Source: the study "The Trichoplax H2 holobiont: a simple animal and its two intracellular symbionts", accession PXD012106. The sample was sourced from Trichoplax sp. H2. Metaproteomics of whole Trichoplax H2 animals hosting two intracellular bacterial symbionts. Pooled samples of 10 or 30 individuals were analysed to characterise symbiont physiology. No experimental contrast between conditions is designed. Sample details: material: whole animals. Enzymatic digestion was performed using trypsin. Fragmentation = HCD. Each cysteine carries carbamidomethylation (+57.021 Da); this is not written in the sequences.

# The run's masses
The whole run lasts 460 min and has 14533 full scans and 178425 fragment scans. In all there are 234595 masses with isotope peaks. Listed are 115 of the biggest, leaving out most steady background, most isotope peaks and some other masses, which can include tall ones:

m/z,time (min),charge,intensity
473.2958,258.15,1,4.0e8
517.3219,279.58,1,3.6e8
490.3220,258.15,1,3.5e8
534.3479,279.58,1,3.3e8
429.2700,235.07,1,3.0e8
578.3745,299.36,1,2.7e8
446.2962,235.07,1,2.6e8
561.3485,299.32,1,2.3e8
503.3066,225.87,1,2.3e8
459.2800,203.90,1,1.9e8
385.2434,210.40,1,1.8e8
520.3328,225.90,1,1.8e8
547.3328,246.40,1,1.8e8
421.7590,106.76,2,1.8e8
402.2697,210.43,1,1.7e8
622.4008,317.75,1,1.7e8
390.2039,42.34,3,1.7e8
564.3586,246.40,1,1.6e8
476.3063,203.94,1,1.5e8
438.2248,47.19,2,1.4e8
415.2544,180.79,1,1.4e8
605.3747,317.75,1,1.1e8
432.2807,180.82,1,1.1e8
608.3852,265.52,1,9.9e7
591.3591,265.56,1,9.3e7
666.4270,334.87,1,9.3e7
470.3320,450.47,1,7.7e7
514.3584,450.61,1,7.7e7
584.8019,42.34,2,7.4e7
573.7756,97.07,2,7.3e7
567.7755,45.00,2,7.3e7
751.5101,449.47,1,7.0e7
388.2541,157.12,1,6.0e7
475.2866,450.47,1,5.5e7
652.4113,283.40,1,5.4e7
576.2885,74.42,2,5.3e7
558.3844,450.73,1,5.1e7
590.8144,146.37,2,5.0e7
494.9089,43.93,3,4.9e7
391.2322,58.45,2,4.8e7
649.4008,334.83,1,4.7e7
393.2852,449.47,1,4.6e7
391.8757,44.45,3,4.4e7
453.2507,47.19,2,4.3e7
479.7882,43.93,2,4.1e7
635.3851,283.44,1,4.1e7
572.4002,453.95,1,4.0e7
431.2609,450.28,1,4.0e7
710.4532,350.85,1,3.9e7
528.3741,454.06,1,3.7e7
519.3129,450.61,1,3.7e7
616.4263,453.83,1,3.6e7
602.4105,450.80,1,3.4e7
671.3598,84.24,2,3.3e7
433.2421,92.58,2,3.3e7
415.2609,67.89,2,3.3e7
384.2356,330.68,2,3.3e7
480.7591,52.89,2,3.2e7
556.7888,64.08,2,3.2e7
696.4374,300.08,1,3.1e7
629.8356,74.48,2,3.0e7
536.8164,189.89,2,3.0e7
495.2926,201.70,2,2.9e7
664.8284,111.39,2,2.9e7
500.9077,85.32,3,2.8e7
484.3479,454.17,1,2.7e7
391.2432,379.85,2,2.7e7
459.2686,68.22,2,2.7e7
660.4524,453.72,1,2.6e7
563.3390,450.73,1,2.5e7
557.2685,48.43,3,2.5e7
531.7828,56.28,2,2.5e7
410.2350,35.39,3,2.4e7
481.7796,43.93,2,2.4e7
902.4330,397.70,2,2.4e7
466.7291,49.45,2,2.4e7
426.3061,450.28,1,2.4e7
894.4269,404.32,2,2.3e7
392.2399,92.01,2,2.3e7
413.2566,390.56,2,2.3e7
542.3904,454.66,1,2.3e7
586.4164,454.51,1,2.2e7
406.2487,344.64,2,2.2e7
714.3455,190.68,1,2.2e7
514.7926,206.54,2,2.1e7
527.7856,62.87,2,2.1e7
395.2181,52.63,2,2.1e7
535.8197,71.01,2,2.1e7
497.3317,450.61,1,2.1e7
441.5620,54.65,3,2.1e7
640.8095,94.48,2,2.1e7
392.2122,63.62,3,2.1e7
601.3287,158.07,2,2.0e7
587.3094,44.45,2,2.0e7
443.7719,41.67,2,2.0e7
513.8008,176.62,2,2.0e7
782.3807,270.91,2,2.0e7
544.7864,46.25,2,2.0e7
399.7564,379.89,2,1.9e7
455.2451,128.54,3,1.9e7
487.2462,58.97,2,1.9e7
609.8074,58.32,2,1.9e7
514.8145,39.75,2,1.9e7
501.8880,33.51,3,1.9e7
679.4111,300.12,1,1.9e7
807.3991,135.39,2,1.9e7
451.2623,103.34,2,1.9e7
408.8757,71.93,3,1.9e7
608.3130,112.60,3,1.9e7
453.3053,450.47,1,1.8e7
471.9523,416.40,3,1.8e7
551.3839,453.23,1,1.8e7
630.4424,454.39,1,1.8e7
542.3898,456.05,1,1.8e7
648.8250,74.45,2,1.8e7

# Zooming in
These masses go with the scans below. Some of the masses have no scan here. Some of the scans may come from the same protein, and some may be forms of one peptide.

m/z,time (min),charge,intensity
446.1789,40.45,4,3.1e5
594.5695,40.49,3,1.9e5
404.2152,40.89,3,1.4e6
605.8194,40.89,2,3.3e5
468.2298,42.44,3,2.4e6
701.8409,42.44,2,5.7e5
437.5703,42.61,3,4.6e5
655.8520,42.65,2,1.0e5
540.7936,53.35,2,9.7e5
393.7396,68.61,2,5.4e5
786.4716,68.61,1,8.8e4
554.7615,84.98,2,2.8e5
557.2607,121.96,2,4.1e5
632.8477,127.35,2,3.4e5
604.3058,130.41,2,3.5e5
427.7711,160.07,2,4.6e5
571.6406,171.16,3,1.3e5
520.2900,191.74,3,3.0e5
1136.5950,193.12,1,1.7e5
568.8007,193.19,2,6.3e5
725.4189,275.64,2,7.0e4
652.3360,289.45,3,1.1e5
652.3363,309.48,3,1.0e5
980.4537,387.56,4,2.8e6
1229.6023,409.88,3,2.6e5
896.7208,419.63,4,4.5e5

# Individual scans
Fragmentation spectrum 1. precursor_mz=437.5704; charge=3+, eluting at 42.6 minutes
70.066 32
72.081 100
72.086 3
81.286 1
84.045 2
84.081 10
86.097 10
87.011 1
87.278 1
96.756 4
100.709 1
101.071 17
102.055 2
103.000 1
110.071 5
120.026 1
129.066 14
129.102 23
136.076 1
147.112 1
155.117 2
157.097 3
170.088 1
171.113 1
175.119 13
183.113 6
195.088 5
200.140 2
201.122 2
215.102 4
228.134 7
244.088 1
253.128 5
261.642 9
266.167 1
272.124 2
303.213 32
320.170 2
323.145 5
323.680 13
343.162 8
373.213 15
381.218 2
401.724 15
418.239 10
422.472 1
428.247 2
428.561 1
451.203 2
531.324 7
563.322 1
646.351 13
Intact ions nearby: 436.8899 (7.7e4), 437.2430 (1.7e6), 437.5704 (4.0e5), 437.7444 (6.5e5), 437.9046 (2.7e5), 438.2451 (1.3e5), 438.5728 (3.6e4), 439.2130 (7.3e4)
Rank 1: GAGHQVPTYRPK (95%)
Fragment assignments: y1 147.112, y4 563.322, y6 2+ 381.218, b2 129.066, b4 323.145, b5 451.203, y1-H2O 129.102, a2 101.071, internal GH 195.088, internal QV-CO 200.140, internal QV 228.134, internal YR 320.170, imm P 70.066, imm V 72.081, imm Q-NH3 84.045, imm K-NH3 84.081, imm H 110.071, imm Y 136.076

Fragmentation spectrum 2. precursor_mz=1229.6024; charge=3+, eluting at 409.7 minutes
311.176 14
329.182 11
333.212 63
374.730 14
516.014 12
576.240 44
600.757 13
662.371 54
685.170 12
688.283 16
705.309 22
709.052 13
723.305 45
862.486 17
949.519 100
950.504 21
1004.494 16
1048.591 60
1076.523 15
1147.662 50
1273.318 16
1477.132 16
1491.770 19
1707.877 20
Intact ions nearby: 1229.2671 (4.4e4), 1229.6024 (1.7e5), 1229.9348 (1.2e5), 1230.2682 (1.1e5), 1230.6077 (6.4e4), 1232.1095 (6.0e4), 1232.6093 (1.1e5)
Rank 1: SCSQLFPLAAVFQDNQTASETNEVVSSLSELSVK picked at isotope +1 (85%)
Fragment assignments: y3 333.212, y6 662.371, y8 862.486, y9 949.519, y10 1048.591, y11 1147.662, y14 1491.770, y16 1707.877, b5 576.240, b6 723.305, b9 1004.494, b6-H2O 705.309, internal SQL 329.182

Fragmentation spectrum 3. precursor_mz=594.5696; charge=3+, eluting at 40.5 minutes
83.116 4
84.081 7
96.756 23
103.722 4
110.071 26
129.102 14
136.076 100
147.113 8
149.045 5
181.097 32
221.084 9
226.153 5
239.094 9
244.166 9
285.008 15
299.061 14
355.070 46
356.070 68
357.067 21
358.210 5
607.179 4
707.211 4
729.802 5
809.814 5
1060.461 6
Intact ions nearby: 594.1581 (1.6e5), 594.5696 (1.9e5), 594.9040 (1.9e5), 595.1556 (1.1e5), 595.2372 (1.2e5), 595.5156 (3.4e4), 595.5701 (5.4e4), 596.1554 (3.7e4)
Rank 1: YCCTHGSCNFHNPK (90%)
Fragment assignments: y1 147.113, y2 244.166, y3 358.210, y9 1060.461, y12 2+ 729.802, y13 2+ 809.814, y1-H2O 129.102, y2-H2O 226.153, imm K-NH3 84.081, imm H 110.071, imm Y 136.076

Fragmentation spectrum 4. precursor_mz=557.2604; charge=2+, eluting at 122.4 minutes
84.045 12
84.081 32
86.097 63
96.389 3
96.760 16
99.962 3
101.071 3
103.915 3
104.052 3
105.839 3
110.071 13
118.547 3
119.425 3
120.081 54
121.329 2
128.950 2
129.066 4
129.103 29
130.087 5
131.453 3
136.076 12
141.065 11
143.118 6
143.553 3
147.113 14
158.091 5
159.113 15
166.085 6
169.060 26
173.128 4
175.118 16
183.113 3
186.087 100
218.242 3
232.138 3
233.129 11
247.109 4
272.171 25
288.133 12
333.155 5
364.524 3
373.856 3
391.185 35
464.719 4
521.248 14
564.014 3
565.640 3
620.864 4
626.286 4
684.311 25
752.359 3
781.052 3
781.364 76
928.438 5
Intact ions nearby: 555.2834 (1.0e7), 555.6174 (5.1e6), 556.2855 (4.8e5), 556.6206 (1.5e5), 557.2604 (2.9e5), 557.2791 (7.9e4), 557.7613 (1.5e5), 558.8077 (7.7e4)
Rank 1: ANFPYSCVR (99%)
Fragment assignments: y1 175.118, y4 521.248, y5 684.311, y6 781.364, y6 2+ 391.185, y7 928.438, y7 2+ 464.719, b2 186.087, b3 333.155, b2-NH3 169.060, a2 158.091, imm F 120.081, imm Y 136.076

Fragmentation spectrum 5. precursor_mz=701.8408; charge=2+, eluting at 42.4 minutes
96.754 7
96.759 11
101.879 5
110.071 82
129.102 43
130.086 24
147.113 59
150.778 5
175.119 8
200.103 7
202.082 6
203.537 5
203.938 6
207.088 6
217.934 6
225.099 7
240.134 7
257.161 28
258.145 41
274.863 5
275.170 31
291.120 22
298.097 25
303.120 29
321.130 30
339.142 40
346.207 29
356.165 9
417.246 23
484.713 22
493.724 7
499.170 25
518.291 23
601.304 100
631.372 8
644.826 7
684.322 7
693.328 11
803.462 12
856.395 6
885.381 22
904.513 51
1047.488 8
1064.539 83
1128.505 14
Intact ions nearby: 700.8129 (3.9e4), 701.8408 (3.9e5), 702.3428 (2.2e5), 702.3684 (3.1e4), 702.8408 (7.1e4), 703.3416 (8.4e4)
Rank 1: NSHCTTALTAAQK (99%)
Fragment assignments: y1 147.113, y2 275.170, y3 346.207, y4 417.246, y5 518.291, y6 631.372, y8 803.462, y9 904.513, y10 1064.539, y11 2+ 601.304, y12 2+ 644.826, b2 202.082, b3 339.142, b4 499.170, b8 885.381, b9 2+ 493.724, b11 1128.505, y1-H2O 129.102, y1-NH3 130.086, y2-H2O 257.161, y2-NH3 258.145, b3-H2O 321.130, b9-H2O 2+ 484.713, prec-NH3 2+ 693.328, internal AQ 200.103, internal SH-H2O 207.088, internal SH 225.099, internal HC 298.097, imm H 110.071

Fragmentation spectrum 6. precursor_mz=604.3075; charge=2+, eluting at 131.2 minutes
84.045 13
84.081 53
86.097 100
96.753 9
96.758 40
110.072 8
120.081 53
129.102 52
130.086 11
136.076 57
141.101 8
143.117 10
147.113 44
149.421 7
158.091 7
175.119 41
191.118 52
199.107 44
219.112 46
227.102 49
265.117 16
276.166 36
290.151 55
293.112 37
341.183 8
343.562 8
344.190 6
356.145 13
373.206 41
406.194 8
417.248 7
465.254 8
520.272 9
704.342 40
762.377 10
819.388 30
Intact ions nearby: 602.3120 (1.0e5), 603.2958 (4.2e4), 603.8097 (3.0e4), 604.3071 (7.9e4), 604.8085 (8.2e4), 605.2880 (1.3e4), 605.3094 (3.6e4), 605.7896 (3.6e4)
Rank 1: AFAVGNGLSDTR (99%)
Fragment assignments: y1 175.119, y2 276.166, y7 762.377, y8 819.388, b2 219.112, b3 290.151, y1-NH3 158.091, a2 191.118, imm L/I 86.097, imm F 120.081

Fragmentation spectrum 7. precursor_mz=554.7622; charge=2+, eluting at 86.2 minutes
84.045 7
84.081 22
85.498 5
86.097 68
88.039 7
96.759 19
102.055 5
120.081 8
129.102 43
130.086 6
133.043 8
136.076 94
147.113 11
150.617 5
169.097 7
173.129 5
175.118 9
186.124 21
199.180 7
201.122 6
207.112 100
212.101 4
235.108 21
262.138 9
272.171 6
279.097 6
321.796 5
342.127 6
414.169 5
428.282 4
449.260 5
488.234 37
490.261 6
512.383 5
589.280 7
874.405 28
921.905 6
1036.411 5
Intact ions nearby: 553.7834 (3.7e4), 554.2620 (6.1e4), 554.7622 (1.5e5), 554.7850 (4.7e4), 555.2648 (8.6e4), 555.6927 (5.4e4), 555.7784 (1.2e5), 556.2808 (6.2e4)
Rank 1: AYDGLTPEDK (99%)
Fragment assignments: y1 147.113, y2 262.138, y4 488.234, y5 589.280, y8 874.405, b2 235.108, y1-H2O 129.102, y1-NH3 130.086, a2 207.112, internal YD 279.097, internal PED 342.127, imm E-H2O 84.045, imm K-NH3 84.081, imm L/I 86.097, imm D 88.039, imm E 102.055, imm Y 136.076

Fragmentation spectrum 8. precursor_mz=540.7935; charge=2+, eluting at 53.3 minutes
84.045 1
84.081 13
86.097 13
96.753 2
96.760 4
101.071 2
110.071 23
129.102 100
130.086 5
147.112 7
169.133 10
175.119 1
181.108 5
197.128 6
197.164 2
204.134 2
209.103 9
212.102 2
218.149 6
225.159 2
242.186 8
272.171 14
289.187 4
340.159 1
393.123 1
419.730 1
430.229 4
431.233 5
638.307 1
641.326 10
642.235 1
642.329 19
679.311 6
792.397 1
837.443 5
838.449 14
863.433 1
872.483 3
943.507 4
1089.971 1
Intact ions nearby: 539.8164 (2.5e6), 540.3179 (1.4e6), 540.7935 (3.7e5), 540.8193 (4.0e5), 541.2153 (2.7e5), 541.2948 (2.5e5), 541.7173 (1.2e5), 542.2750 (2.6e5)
Rank 1: HADNLQLAAK (99%)
Fragment assignments: y1 147.112, y2 218.149, y3 289.187, y8 872.483, y9 943.507, b2 209.103, b6 679.311, b6 2+ 340.159, b7 792.397, b8 863.433, y1-H2O 129.102, y1-NH3 130.086, a2 181.108, imm Q-NH3 84.045, imm K-NH3 84.081, imm L/I 86.097, imm Q 101.071, imm H 110.071

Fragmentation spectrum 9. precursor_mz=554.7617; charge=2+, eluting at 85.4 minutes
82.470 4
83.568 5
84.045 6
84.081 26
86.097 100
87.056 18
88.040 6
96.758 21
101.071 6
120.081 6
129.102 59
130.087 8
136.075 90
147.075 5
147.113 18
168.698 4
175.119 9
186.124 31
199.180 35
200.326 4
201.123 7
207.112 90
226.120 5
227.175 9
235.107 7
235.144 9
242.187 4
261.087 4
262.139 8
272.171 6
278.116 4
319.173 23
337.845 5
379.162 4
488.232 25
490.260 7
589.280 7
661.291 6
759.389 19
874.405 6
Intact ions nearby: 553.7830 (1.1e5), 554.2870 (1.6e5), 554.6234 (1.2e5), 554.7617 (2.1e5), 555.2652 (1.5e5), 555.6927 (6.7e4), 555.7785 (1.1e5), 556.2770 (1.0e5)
Same precursor as scan 7. The peaks in common include scan 7's b2, y1, y2, y4, y5 and y8.
Rank 1: AYDGLTPEDK (99%)
Fragment assignments: y1 147.113, y2 262.139, y4 488.232, y5 589.280, y7 759.389, y8 874.405, b2 235.107, y1-H2O 129.102, y1-NH3 130.087, a2 207.112, imm E-H2O 84.045, imm K-NH3 84.081, imm L/I 86.097, imm D 88.040, imm Y 136.075

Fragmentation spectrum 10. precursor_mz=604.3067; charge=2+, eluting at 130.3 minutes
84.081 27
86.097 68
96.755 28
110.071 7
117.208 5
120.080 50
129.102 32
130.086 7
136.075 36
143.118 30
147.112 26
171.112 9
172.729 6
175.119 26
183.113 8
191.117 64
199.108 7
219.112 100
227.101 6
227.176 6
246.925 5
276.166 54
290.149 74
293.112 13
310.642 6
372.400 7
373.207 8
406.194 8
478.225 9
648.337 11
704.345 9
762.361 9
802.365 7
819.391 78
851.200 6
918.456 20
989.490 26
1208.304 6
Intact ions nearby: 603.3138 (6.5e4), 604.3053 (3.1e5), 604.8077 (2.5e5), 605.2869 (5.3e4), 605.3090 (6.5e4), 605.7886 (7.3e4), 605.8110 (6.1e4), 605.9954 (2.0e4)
The same precursor as scan 6. Shared peaks include that scan's b2, b3, y1, y2, y7 and y8.
Rank 1: AFAVGNGLSDTR (99%)
Fragment assignments: y1 175.119, y2 276.166, y4 478.225, y6 648.337, y7 762.361, y8 819.391, y9 918.456, y10 989.490, b2 219.112, b3 290.149, y8-NH3 802.365, a2 191.117, internal AV-CO 143.118, internal AV 171.112, imm L/I 86.097, imm F 120.080

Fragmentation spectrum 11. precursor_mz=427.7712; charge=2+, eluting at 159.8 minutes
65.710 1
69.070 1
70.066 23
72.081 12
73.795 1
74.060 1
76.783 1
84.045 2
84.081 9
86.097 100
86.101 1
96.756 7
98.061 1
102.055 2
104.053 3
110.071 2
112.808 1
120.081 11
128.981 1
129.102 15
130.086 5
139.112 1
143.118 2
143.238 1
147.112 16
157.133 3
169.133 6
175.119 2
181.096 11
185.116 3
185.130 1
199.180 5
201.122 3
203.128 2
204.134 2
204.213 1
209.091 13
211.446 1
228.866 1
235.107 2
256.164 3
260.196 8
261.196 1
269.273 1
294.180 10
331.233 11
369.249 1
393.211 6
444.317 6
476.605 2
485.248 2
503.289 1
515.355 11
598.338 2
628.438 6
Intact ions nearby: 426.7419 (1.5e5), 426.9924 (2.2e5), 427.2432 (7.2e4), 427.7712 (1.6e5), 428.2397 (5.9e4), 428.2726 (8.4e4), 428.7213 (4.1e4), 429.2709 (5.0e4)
Rank 1: EPIALALK (99%)
Fragment assignments: y1 147.112, y2 260.196, y3 331.233, y4 444.317, y5 515.355, y6 628.438, y1-H2O 129.102, y1-NH3 130.086, b2-H2O 209.091, b4-H2O 393.211, a1 102.055, internal IA-CO 157.133, internal IA 185.130, internal ALA 256.164, internal IALA 369.249, imm P 70.066, imm E-H2O 84.045, imm K-NH3 84.081, imm L/I 86.097

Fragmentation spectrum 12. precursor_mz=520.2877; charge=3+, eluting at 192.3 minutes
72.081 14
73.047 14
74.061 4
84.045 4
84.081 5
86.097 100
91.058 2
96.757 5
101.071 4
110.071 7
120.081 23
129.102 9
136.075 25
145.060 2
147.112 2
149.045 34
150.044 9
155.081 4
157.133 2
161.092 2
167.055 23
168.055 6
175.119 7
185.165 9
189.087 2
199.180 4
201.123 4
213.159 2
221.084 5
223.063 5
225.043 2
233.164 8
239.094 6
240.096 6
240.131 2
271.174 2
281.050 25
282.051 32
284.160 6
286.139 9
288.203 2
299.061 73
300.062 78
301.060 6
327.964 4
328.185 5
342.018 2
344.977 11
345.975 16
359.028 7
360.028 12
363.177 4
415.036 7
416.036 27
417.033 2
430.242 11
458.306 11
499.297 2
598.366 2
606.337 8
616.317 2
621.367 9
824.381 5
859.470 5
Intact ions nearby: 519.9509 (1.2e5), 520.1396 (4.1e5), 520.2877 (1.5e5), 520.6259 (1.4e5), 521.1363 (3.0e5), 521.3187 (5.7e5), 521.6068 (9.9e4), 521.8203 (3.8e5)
Rank 1: GDLITSLPGVPHQPK (35%); or VGSHITGGDIYGIIR picked at isotope +1 (15%)
The evidence is split between these peptides.
Fragment assignments, taking the likeliest candidate: y1 147.112, y1 2+ 74.061, y5 606.337, y8 859.470, y8 2+ 430.242, b3 286.139, y1-H2O 129.102, a2 145.060, internal PHQ 363.177, internal PGVPHQ 616.317, imm V 72.081, imm Q-NH3 84.045, imm K-NH3 84.081, imm L/I 86.097, imm Q 101.071, imm H 110.071

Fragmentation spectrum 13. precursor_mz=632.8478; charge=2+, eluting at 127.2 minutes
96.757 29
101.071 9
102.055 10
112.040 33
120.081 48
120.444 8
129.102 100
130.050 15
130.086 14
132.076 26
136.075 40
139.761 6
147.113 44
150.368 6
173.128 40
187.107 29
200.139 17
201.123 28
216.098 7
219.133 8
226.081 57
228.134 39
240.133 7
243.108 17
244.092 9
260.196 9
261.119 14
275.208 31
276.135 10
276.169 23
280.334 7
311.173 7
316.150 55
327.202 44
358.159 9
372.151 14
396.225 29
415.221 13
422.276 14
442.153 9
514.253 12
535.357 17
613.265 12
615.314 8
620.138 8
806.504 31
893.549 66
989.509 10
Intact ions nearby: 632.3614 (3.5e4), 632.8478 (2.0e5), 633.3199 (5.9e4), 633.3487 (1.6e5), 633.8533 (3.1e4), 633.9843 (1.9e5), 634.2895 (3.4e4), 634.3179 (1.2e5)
Rank 1: [+42.0106]-SNQSTAVLFKK (99%)
Fragment assignments: y1 147.113, y2 275.208, y3 422.276, y4 535.357, y7 806.504, y8 893.549, b1 130.050, b2 244.092, b3 372.151, y1-H2O 129.102, y1-NH3 130.086, b2-H2O 226.081, b4-NH3 442.153, b6-H2O 613.265, a1 102.055, a2 216.098, imm Q 101.071, imm F 120.081

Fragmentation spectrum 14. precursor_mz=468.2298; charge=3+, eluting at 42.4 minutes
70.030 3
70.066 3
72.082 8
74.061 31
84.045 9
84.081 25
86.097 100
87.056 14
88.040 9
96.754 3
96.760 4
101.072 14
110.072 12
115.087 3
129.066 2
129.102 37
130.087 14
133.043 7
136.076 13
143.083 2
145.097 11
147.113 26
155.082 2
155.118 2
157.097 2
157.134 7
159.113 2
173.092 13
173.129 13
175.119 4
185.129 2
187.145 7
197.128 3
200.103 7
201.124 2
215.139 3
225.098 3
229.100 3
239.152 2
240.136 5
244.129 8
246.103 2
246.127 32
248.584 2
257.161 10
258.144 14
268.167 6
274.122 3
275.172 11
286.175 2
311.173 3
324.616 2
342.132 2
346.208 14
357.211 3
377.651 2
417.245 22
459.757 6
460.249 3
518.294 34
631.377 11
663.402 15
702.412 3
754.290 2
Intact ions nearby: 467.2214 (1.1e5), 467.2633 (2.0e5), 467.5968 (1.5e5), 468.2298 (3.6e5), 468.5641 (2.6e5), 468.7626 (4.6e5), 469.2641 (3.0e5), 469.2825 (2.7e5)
Same neutral mass as scan 5, at another charge and at about the same time. The peaks in common include that scan's y1, y2, y3, y4, y5 and y6.
Rank 1: NSHCTTALTAAQK (99%)
Fragment assignments: y1 147.113, y1 2+ 74.061, y2 275.172, y3 346.208, y4 417.245, y5 518.294, y6 631.377, y7 702.412, y1-H2O 129.102, y1-NH3 130.087, y2-H2O 257.161, y2-NH3 258.144, b6-H2O 2+ 342.132, b7-H2O 754.290, b7-H2O 2+ 377.651, a1 87.056, internal AA-CO 115.087, internal AA 143.083, internal TA-CO 145.097, internal TA-H2O 155.082, internal AL-CO 157.134, internal TA 173.092, internal AL 185.129, internal LT-CO 187.145, internal LT-H2O 197.128, internal AQ 200.103, internal LT 215.139, internal SH 225.098, internal TAA 244.129, internal TAL-H2O 268.167, internal TAL 286.175, internal ALTA 357.211, imm Q-NH3 84.045, imm K-NH3 84.081, imm L/I 86.097, imm Q 101.072, imm H 110.072, imm C(cam) 133.043

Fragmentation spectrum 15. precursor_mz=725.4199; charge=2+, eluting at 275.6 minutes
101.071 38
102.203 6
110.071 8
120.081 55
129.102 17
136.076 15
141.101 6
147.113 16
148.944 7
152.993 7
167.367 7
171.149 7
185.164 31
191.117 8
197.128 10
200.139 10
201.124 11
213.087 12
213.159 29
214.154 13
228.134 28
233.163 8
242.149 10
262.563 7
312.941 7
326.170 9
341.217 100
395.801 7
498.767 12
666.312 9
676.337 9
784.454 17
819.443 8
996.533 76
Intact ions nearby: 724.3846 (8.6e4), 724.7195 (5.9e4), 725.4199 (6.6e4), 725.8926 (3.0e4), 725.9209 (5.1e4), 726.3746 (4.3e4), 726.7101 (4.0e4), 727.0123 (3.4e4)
Rank 1: LVQIPDPLDQAIK (90%)
Fragment assignments: y1 147.113, y7 784.454, y9 996.533, y9 2+ 498.767, b2 213.159, b3 341.217, y1-H2O 129.102, a2 185.164, internal VQ-CO 200.139, internal PD 213.087, internal QI-CO 214.154, internal VQ 228.134, internal QI 242.149, internal IPD 326.170, imm Q 101.071

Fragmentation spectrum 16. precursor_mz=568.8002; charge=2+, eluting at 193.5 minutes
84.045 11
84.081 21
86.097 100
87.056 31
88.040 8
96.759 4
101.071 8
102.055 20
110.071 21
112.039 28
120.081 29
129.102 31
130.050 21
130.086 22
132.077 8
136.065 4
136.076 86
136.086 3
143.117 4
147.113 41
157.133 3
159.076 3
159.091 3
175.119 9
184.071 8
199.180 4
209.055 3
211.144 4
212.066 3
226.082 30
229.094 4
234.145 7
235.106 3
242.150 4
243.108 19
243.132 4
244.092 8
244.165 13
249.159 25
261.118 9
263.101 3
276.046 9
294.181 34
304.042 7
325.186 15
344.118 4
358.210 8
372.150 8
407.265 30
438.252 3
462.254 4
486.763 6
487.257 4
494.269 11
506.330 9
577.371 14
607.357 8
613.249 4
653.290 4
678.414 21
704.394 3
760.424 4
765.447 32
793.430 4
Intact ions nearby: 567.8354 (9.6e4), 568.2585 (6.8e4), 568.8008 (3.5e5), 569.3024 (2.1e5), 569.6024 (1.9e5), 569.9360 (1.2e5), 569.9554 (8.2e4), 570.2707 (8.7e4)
Against scan 13, this peptide measures about 128.10 Da lighter. Shared peaks include scan 13's b1, b2, b3 and y1. Moved by the same mass: that scan's y3 to 294.181 (y2 here), y4 to 407.265 (y3 here), y7 to 678.414 (y6 here), y8 to 765.447 (y7 here).
Rank 1: [+42.0106]-SNQSTAVLFK (99%)
Fragment assignments: y1 147.113, y2 294.181, y3 407.265, y4 506.330, y5 577.371, y6 678.414, y7 765.447, b1 130.050, b2 244.092, b3 372.150, y1-H2O 129.102, y1-NH3 130.086, y8-H2O 2+ 438.252, b2-H2O 226.082, b6-H2O 613.249, a1 102.055, internal NQ 243.108, imm Q-NH3 84.045, imm K-NH3 84.081, imm L/I 86.097, imm N 87.056, imm Q 101.071, imm F 120.081

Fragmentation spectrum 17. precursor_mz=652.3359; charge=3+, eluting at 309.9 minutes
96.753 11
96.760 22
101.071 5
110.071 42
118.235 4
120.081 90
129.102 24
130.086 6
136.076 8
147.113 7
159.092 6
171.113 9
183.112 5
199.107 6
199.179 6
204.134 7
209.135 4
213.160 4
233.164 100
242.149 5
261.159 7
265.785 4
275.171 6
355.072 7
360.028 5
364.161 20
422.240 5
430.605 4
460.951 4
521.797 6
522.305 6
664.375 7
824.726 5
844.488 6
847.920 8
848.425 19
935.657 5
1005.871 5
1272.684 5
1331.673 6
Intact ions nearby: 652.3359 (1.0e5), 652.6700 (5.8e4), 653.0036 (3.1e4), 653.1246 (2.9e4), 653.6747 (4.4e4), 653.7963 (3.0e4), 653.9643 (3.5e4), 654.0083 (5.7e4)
Rank 1: FIPEHPGGEEVVLEFAGK (90%)
Fragment assignments: y1 147.113, y2 204.134, y3 275.171, y4 422.240, y13 1331.673, y16 2+ 847.920, b2 261.159, y1-H2O 129.102, y1-NH3 130.086, y8-H2O 844.488, a2 233.164, internal VL 213.160, internal PEH 364.161, imm H 110.071, imm F 120.081

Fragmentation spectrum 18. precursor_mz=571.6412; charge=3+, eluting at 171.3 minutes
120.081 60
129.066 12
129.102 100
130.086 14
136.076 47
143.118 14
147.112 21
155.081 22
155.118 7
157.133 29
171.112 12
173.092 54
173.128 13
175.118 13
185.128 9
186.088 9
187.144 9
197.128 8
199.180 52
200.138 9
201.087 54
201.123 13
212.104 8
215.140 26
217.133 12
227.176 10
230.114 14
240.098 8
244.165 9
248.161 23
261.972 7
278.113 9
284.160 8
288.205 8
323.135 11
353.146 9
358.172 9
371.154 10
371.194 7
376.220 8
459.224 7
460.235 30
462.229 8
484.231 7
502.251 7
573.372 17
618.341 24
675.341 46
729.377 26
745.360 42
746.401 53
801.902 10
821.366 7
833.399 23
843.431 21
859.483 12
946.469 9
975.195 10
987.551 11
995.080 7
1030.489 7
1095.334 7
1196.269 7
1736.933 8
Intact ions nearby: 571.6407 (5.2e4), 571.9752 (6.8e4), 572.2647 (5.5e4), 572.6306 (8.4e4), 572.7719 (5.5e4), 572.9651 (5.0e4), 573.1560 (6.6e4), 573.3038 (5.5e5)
Rank 1: no peptide assigned

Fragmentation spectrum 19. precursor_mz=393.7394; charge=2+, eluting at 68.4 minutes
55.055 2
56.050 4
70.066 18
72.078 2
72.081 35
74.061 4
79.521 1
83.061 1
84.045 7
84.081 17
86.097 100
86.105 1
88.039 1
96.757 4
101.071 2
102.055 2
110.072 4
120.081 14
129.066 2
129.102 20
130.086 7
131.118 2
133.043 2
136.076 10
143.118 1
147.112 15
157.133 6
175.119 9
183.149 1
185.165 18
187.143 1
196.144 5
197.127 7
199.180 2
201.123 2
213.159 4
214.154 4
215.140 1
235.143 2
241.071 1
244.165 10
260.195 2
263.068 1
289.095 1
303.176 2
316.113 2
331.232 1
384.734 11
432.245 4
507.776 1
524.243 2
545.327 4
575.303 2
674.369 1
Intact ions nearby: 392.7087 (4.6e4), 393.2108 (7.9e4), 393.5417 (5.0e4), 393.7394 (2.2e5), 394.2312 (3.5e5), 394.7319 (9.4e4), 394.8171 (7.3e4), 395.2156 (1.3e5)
Rank 1: QILSTPK (90%)
Fragment assignments: y1 147.112, y2 244.165, y4 432.245, y5 545.327, y1-H2O 129.102, y1-NH3 130.086, a1 101.071, a2 214.154, prec-H2O 2+ 384.734, internal LS 201.123, imm P 70.066, imm T 74.061, imm Q-NH3 84.045, imm K-NH3 84.081, imm L/I 86.097

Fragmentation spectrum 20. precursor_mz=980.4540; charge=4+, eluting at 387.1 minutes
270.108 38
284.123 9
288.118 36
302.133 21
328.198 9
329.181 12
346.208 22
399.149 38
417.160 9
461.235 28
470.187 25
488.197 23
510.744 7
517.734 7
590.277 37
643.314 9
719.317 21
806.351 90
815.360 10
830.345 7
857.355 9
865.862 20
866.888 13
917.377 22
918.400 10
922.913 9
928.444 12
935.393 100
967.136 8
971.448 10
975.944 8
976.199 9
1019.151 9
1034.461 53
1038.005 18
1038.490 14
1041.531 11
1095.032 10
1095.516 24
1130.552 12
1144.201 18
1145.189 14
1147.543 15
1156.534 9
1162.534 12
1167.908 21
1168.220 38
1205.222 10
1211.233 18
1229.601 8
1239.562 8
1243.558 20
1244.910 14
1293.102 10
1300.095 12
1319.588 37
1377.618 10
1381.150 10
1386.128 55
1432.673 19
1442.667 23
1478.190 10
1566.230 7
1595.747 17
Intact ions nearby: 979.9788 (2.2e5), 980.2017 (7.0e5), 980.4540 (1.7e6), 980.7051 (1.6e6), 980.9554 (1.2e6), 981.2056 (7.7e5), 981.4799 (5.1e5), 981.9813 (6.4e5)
Rank 1: DATEAFNDVGHSTDAQALLTQHYIGDIVESEEDQAK picked at isotope +1 (99%)
Fragment assignments: y3 346.208, y4 461.235, y5 590.277, y6 719.317, y7 806.351, y8 935.393, y9 1034.461, y9 2+ 517.734, y10 1147.543, y12 1319.588, y13 1432.673, y14 1595.747, y18 2+ 1038.005, y22 2+ 1229.601, y25 2+ 1381.150, y27 2+ 1478.190, y31 3+ 1144.201, b3 288.118, b4 417.160, b5 488.197, b16 2+ 830.345, b17 2+ 865.862, b23 2+ 1243.558, b24 2+ 1300.095, b26 2+ 1386.128, b27 2+ 1442.667, y3-H2O 328.198, y3-NH3 329.181, y8-H2O 917.377, b3-H2O 270.108, b4-H2O 399.149, b5-H2O 470.187, b17-NH3 2+ 857.355, b26-NH3 2+ 1377.618, prec-NH3 4+ 975.944, internal ATE-H2O 284.123, internal ATE 302.133, prec-NH3 4+ isotope 976.199

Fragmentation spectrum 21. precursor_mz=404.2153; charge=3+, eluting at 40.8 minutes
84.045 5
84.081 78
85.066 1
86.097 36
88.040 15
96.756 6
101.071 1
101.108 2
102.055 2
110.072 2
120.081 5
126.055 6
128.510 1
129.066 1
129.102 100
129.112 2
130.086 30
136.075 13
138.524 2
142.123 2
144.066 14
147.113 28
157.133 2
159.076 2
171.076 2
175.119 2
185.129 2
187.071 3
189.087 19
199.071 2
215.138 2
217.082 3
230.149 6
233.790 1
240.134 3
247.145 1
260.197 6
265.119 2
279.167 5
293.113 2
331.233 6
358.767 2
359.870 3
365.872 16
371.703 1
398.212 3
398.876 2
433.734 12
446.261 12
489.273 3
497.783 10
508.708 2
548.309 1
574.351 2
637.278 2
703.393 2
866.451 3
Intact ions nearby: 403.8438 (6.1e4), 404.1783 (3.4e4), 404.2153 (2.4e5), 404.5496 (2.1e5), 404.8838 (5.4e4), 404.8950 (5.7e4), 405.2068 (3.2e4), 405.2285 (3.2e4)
Rank 1: SEKKYDEAIK (98%)
Fragment assignments: y1 147.113, y2 260.197, y3 331.233, y7 2+ 433.734, y8 2+ 497.783, b2 217.082, y1-H2O 129.102, y1-NH3 130.086, y8-NH3 2+ 489.273, b2-H2O 199.071, a2 189.087, prec-H2O 3+ 398.212, imm E-H2O 84.045, imm K-NH3 84.081, imm L/I 86.097, imm D 88.040, imm K 101.108, imm E 102.055, imm Y 136.075

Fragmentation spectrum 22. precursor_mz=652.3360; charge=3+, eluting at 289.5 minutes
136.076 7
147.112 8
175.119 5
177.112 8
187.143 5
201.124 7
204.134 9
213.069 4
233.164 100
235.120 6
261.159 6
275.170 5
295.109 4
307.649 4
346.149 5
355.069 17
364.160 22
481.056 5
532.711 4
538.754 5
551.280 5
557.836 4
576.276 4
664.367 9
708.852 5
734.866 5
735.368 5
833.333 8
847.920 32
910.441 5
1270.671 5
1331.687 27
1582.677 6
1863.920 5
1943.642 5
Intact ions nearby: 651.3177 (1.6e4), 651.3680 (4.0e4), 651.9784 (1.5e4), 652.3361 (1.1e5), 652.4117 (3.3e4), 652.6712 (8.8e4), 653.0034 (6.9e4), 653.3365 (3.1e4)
The same precursor as scan 17, but 20 min earlier. Recurring here: that scan's b2, y1, y2, y3, y13 and y16 2+.
Rank 1: FIPEHPGGEEVVLEFAGK (90%)
Fragment assignments: y1 147.112, y2 204.134, y3 275.170, y5 551.280, y6 664.367, y13 1331.687, y14 2+ 734.866, y16 2+ 847.920, b2 261.159, a2 233.164, internal HP 235.120, internal PEH-H2O 346.149, internal PEH 364.160, y14 2+ isotope 735.368

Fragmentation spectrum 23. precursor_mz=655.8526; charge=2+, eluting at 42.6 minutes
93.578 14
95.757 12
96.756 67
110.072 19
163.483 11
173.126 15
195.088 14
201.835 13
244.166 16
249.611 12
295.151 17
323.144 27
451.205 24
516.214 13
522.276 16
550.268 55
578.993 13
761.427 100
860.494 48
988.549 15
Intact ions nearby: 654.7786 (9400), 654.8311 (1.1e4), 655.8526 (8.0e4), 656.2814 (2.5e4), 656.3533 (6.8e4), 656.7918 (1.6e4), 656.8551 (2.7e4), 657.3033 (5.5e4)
Rank 1: GAGHQVPTYRPK (90%)
Fragment assignments: y2 244.166, y6 761.427, y7 860.494, y8 988.549, b4 323.144, b5 451.205, b6 550.268, a4 295.151, a6 522.276, internal GH 195.088, imm H 110.072

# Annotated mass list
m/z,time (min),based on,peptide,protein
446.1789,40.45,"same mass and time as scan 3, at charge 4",YCCTHGSCNFHNPK,Carboxypeptidase (B3SBA1)
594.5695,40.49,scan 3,YCCTHGSCNFHNPK,Carboxypeptidase (B3SBA1)
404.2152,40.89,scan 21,SEKKYDEAIK,"N-alpha-acetyltransferase 15, NatA auxiliary subunit (B3RYH3)"
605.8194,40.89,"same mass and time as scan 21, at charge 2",SEKKYDEAIK,"N-alpha-acetyltransferase 15, NatA auxiliary subunit (B3RYH3)"
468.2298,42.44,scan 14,NSHCTTALTAAQK,Carboxypeptidase (B3SBA1)
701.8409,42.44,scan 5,NSHCTTALTAAQK,Carboxypeptidase (B3SBA1)
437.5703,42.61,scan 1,GAGHQVPTYRPK,Carboxypeptidase (B3SBA1)
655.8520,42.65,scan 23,GAGHQVPTYRPK,Carboxypeptidase (B3SBA1)
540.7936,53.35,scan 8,HADNLQLAAK,"N-alpha-acetyltransferase 15, NatA auxiliary subunit (B3RYH3)"
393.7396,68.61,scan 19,QILSTPK,"N-alpha-acetyltransferase 15, NatA auxiliary subunit (B3RYH3)"
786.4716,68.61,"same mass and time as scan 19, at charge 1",QILSTPK,"N-alpha-acetyltransferase 15, NatA auxiliary subunit (B3RYH3)"
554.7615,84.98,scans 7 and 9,AYDGLTPEDK,Tetraspanin (B3RQ35)
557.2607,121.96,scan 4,ANFPYSCVR,Tetraspanin (B3RQ35)
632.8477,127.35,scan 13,[+42.0106]-SNQSTAVLFKK,Guanine nucleotide-binding protein subunit gamma (A0A3S8RDA5)
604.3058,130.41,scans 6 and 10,AFAVGNGLSDTR,Carboxypeptidase (B3SBA1)
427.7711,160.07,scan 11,EPIALALK,Tetraspanin (B3RQ35)
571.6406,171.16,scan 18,unknown,-
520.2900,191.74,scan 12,GDLITSLPGVPHQPK (only a guess),"Carboxypeptidase (B3SBA1), if the peptide is right"
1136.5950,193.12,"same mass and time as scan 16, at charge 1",[+42.0106]-SNQSTAVLFK,Guanine nucleotide-binding protein subunit gamma (A0A3S8RDA5)
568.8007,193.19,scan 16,[+42.0106]-SNQSTAVLFK,Guanine nucleotide-binding protein subunit gamma (A0A3S8RDA5)
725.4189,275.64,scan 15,LVQIPDPLDQAIK,"N-alpha-acetyltransferase 15, NatA auxiliary subunit (B3RYH3)"
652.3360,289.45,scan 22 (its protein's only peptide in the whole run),FIPEHPGGEEVVLEFAGK,Cytochrome b5 (B3RJI2) (rests on one peptide)
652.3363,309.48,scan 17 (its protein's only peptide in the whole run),FIPEHPGGEEVVLEFAGK,Cytochrome b5 (B3RJI2) (rests on one peptide)
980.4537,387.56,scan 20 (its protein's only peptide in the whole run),DATEAFNDVGHSTDAQALLTQHYIGDIVESEEDQAK picked at isotope +1,Cytochrome b5 (B3RJI2) (rests on one peptide)
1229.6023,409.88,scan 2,SCSQLFPLAAVFQDNQTASETNEVVSSLSELSVK picked at isotope +1,"N-alpha-acetyltransferase 15, NatA auxiliary subunit (B3RYH3)"
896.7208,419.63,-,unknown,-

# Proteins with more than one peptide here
- Scans 1, 3, 5, 6, 10, 14 and 23: 4 peptides of Carboxypeptidase (TRIADDRAFT_64355, B3SBA1, Trichoplax adhaerens). These scans cover residues 193-204, 231-257 and 428-439 of its 460 residues. Scan 12 may belong here too.
- Scans 2, 8, 15, 19 and 21: 5 peptides of N-alpha-acetyltransferase 15, NatA auxiliary subunit (TRIADDRAFT_25871, B3RYH3, Trichoplax adhaerens). These scans cover residues 34-40, 91-100, 416-425, 634-646 and 814-847 of its 847 residues.
- Scans 4, 7, 9 and 11: 3 peptides of Tetraspanin (TRIADDRAFT_63235, B3RQ35, Trichoplax adhaerens). These scans cover residues 2-10, 111-120 and 157-164 of its 200 residues.
- Scans 13 and 16: 2 peptides of Guanine nucleotide-binding protein subunit gamma (A0A3S8RDA5, Trichoplax adhaerens). These scans cover residues 2-12 of its 68 residues.
- Scans 17, 20 and 22: 2 peptides of Cytochrome b5 (TRIADDRAFT_37088, B3RJI2, Trichoplax adhaerens). These scans cover residues 35-88 of its 127 residues.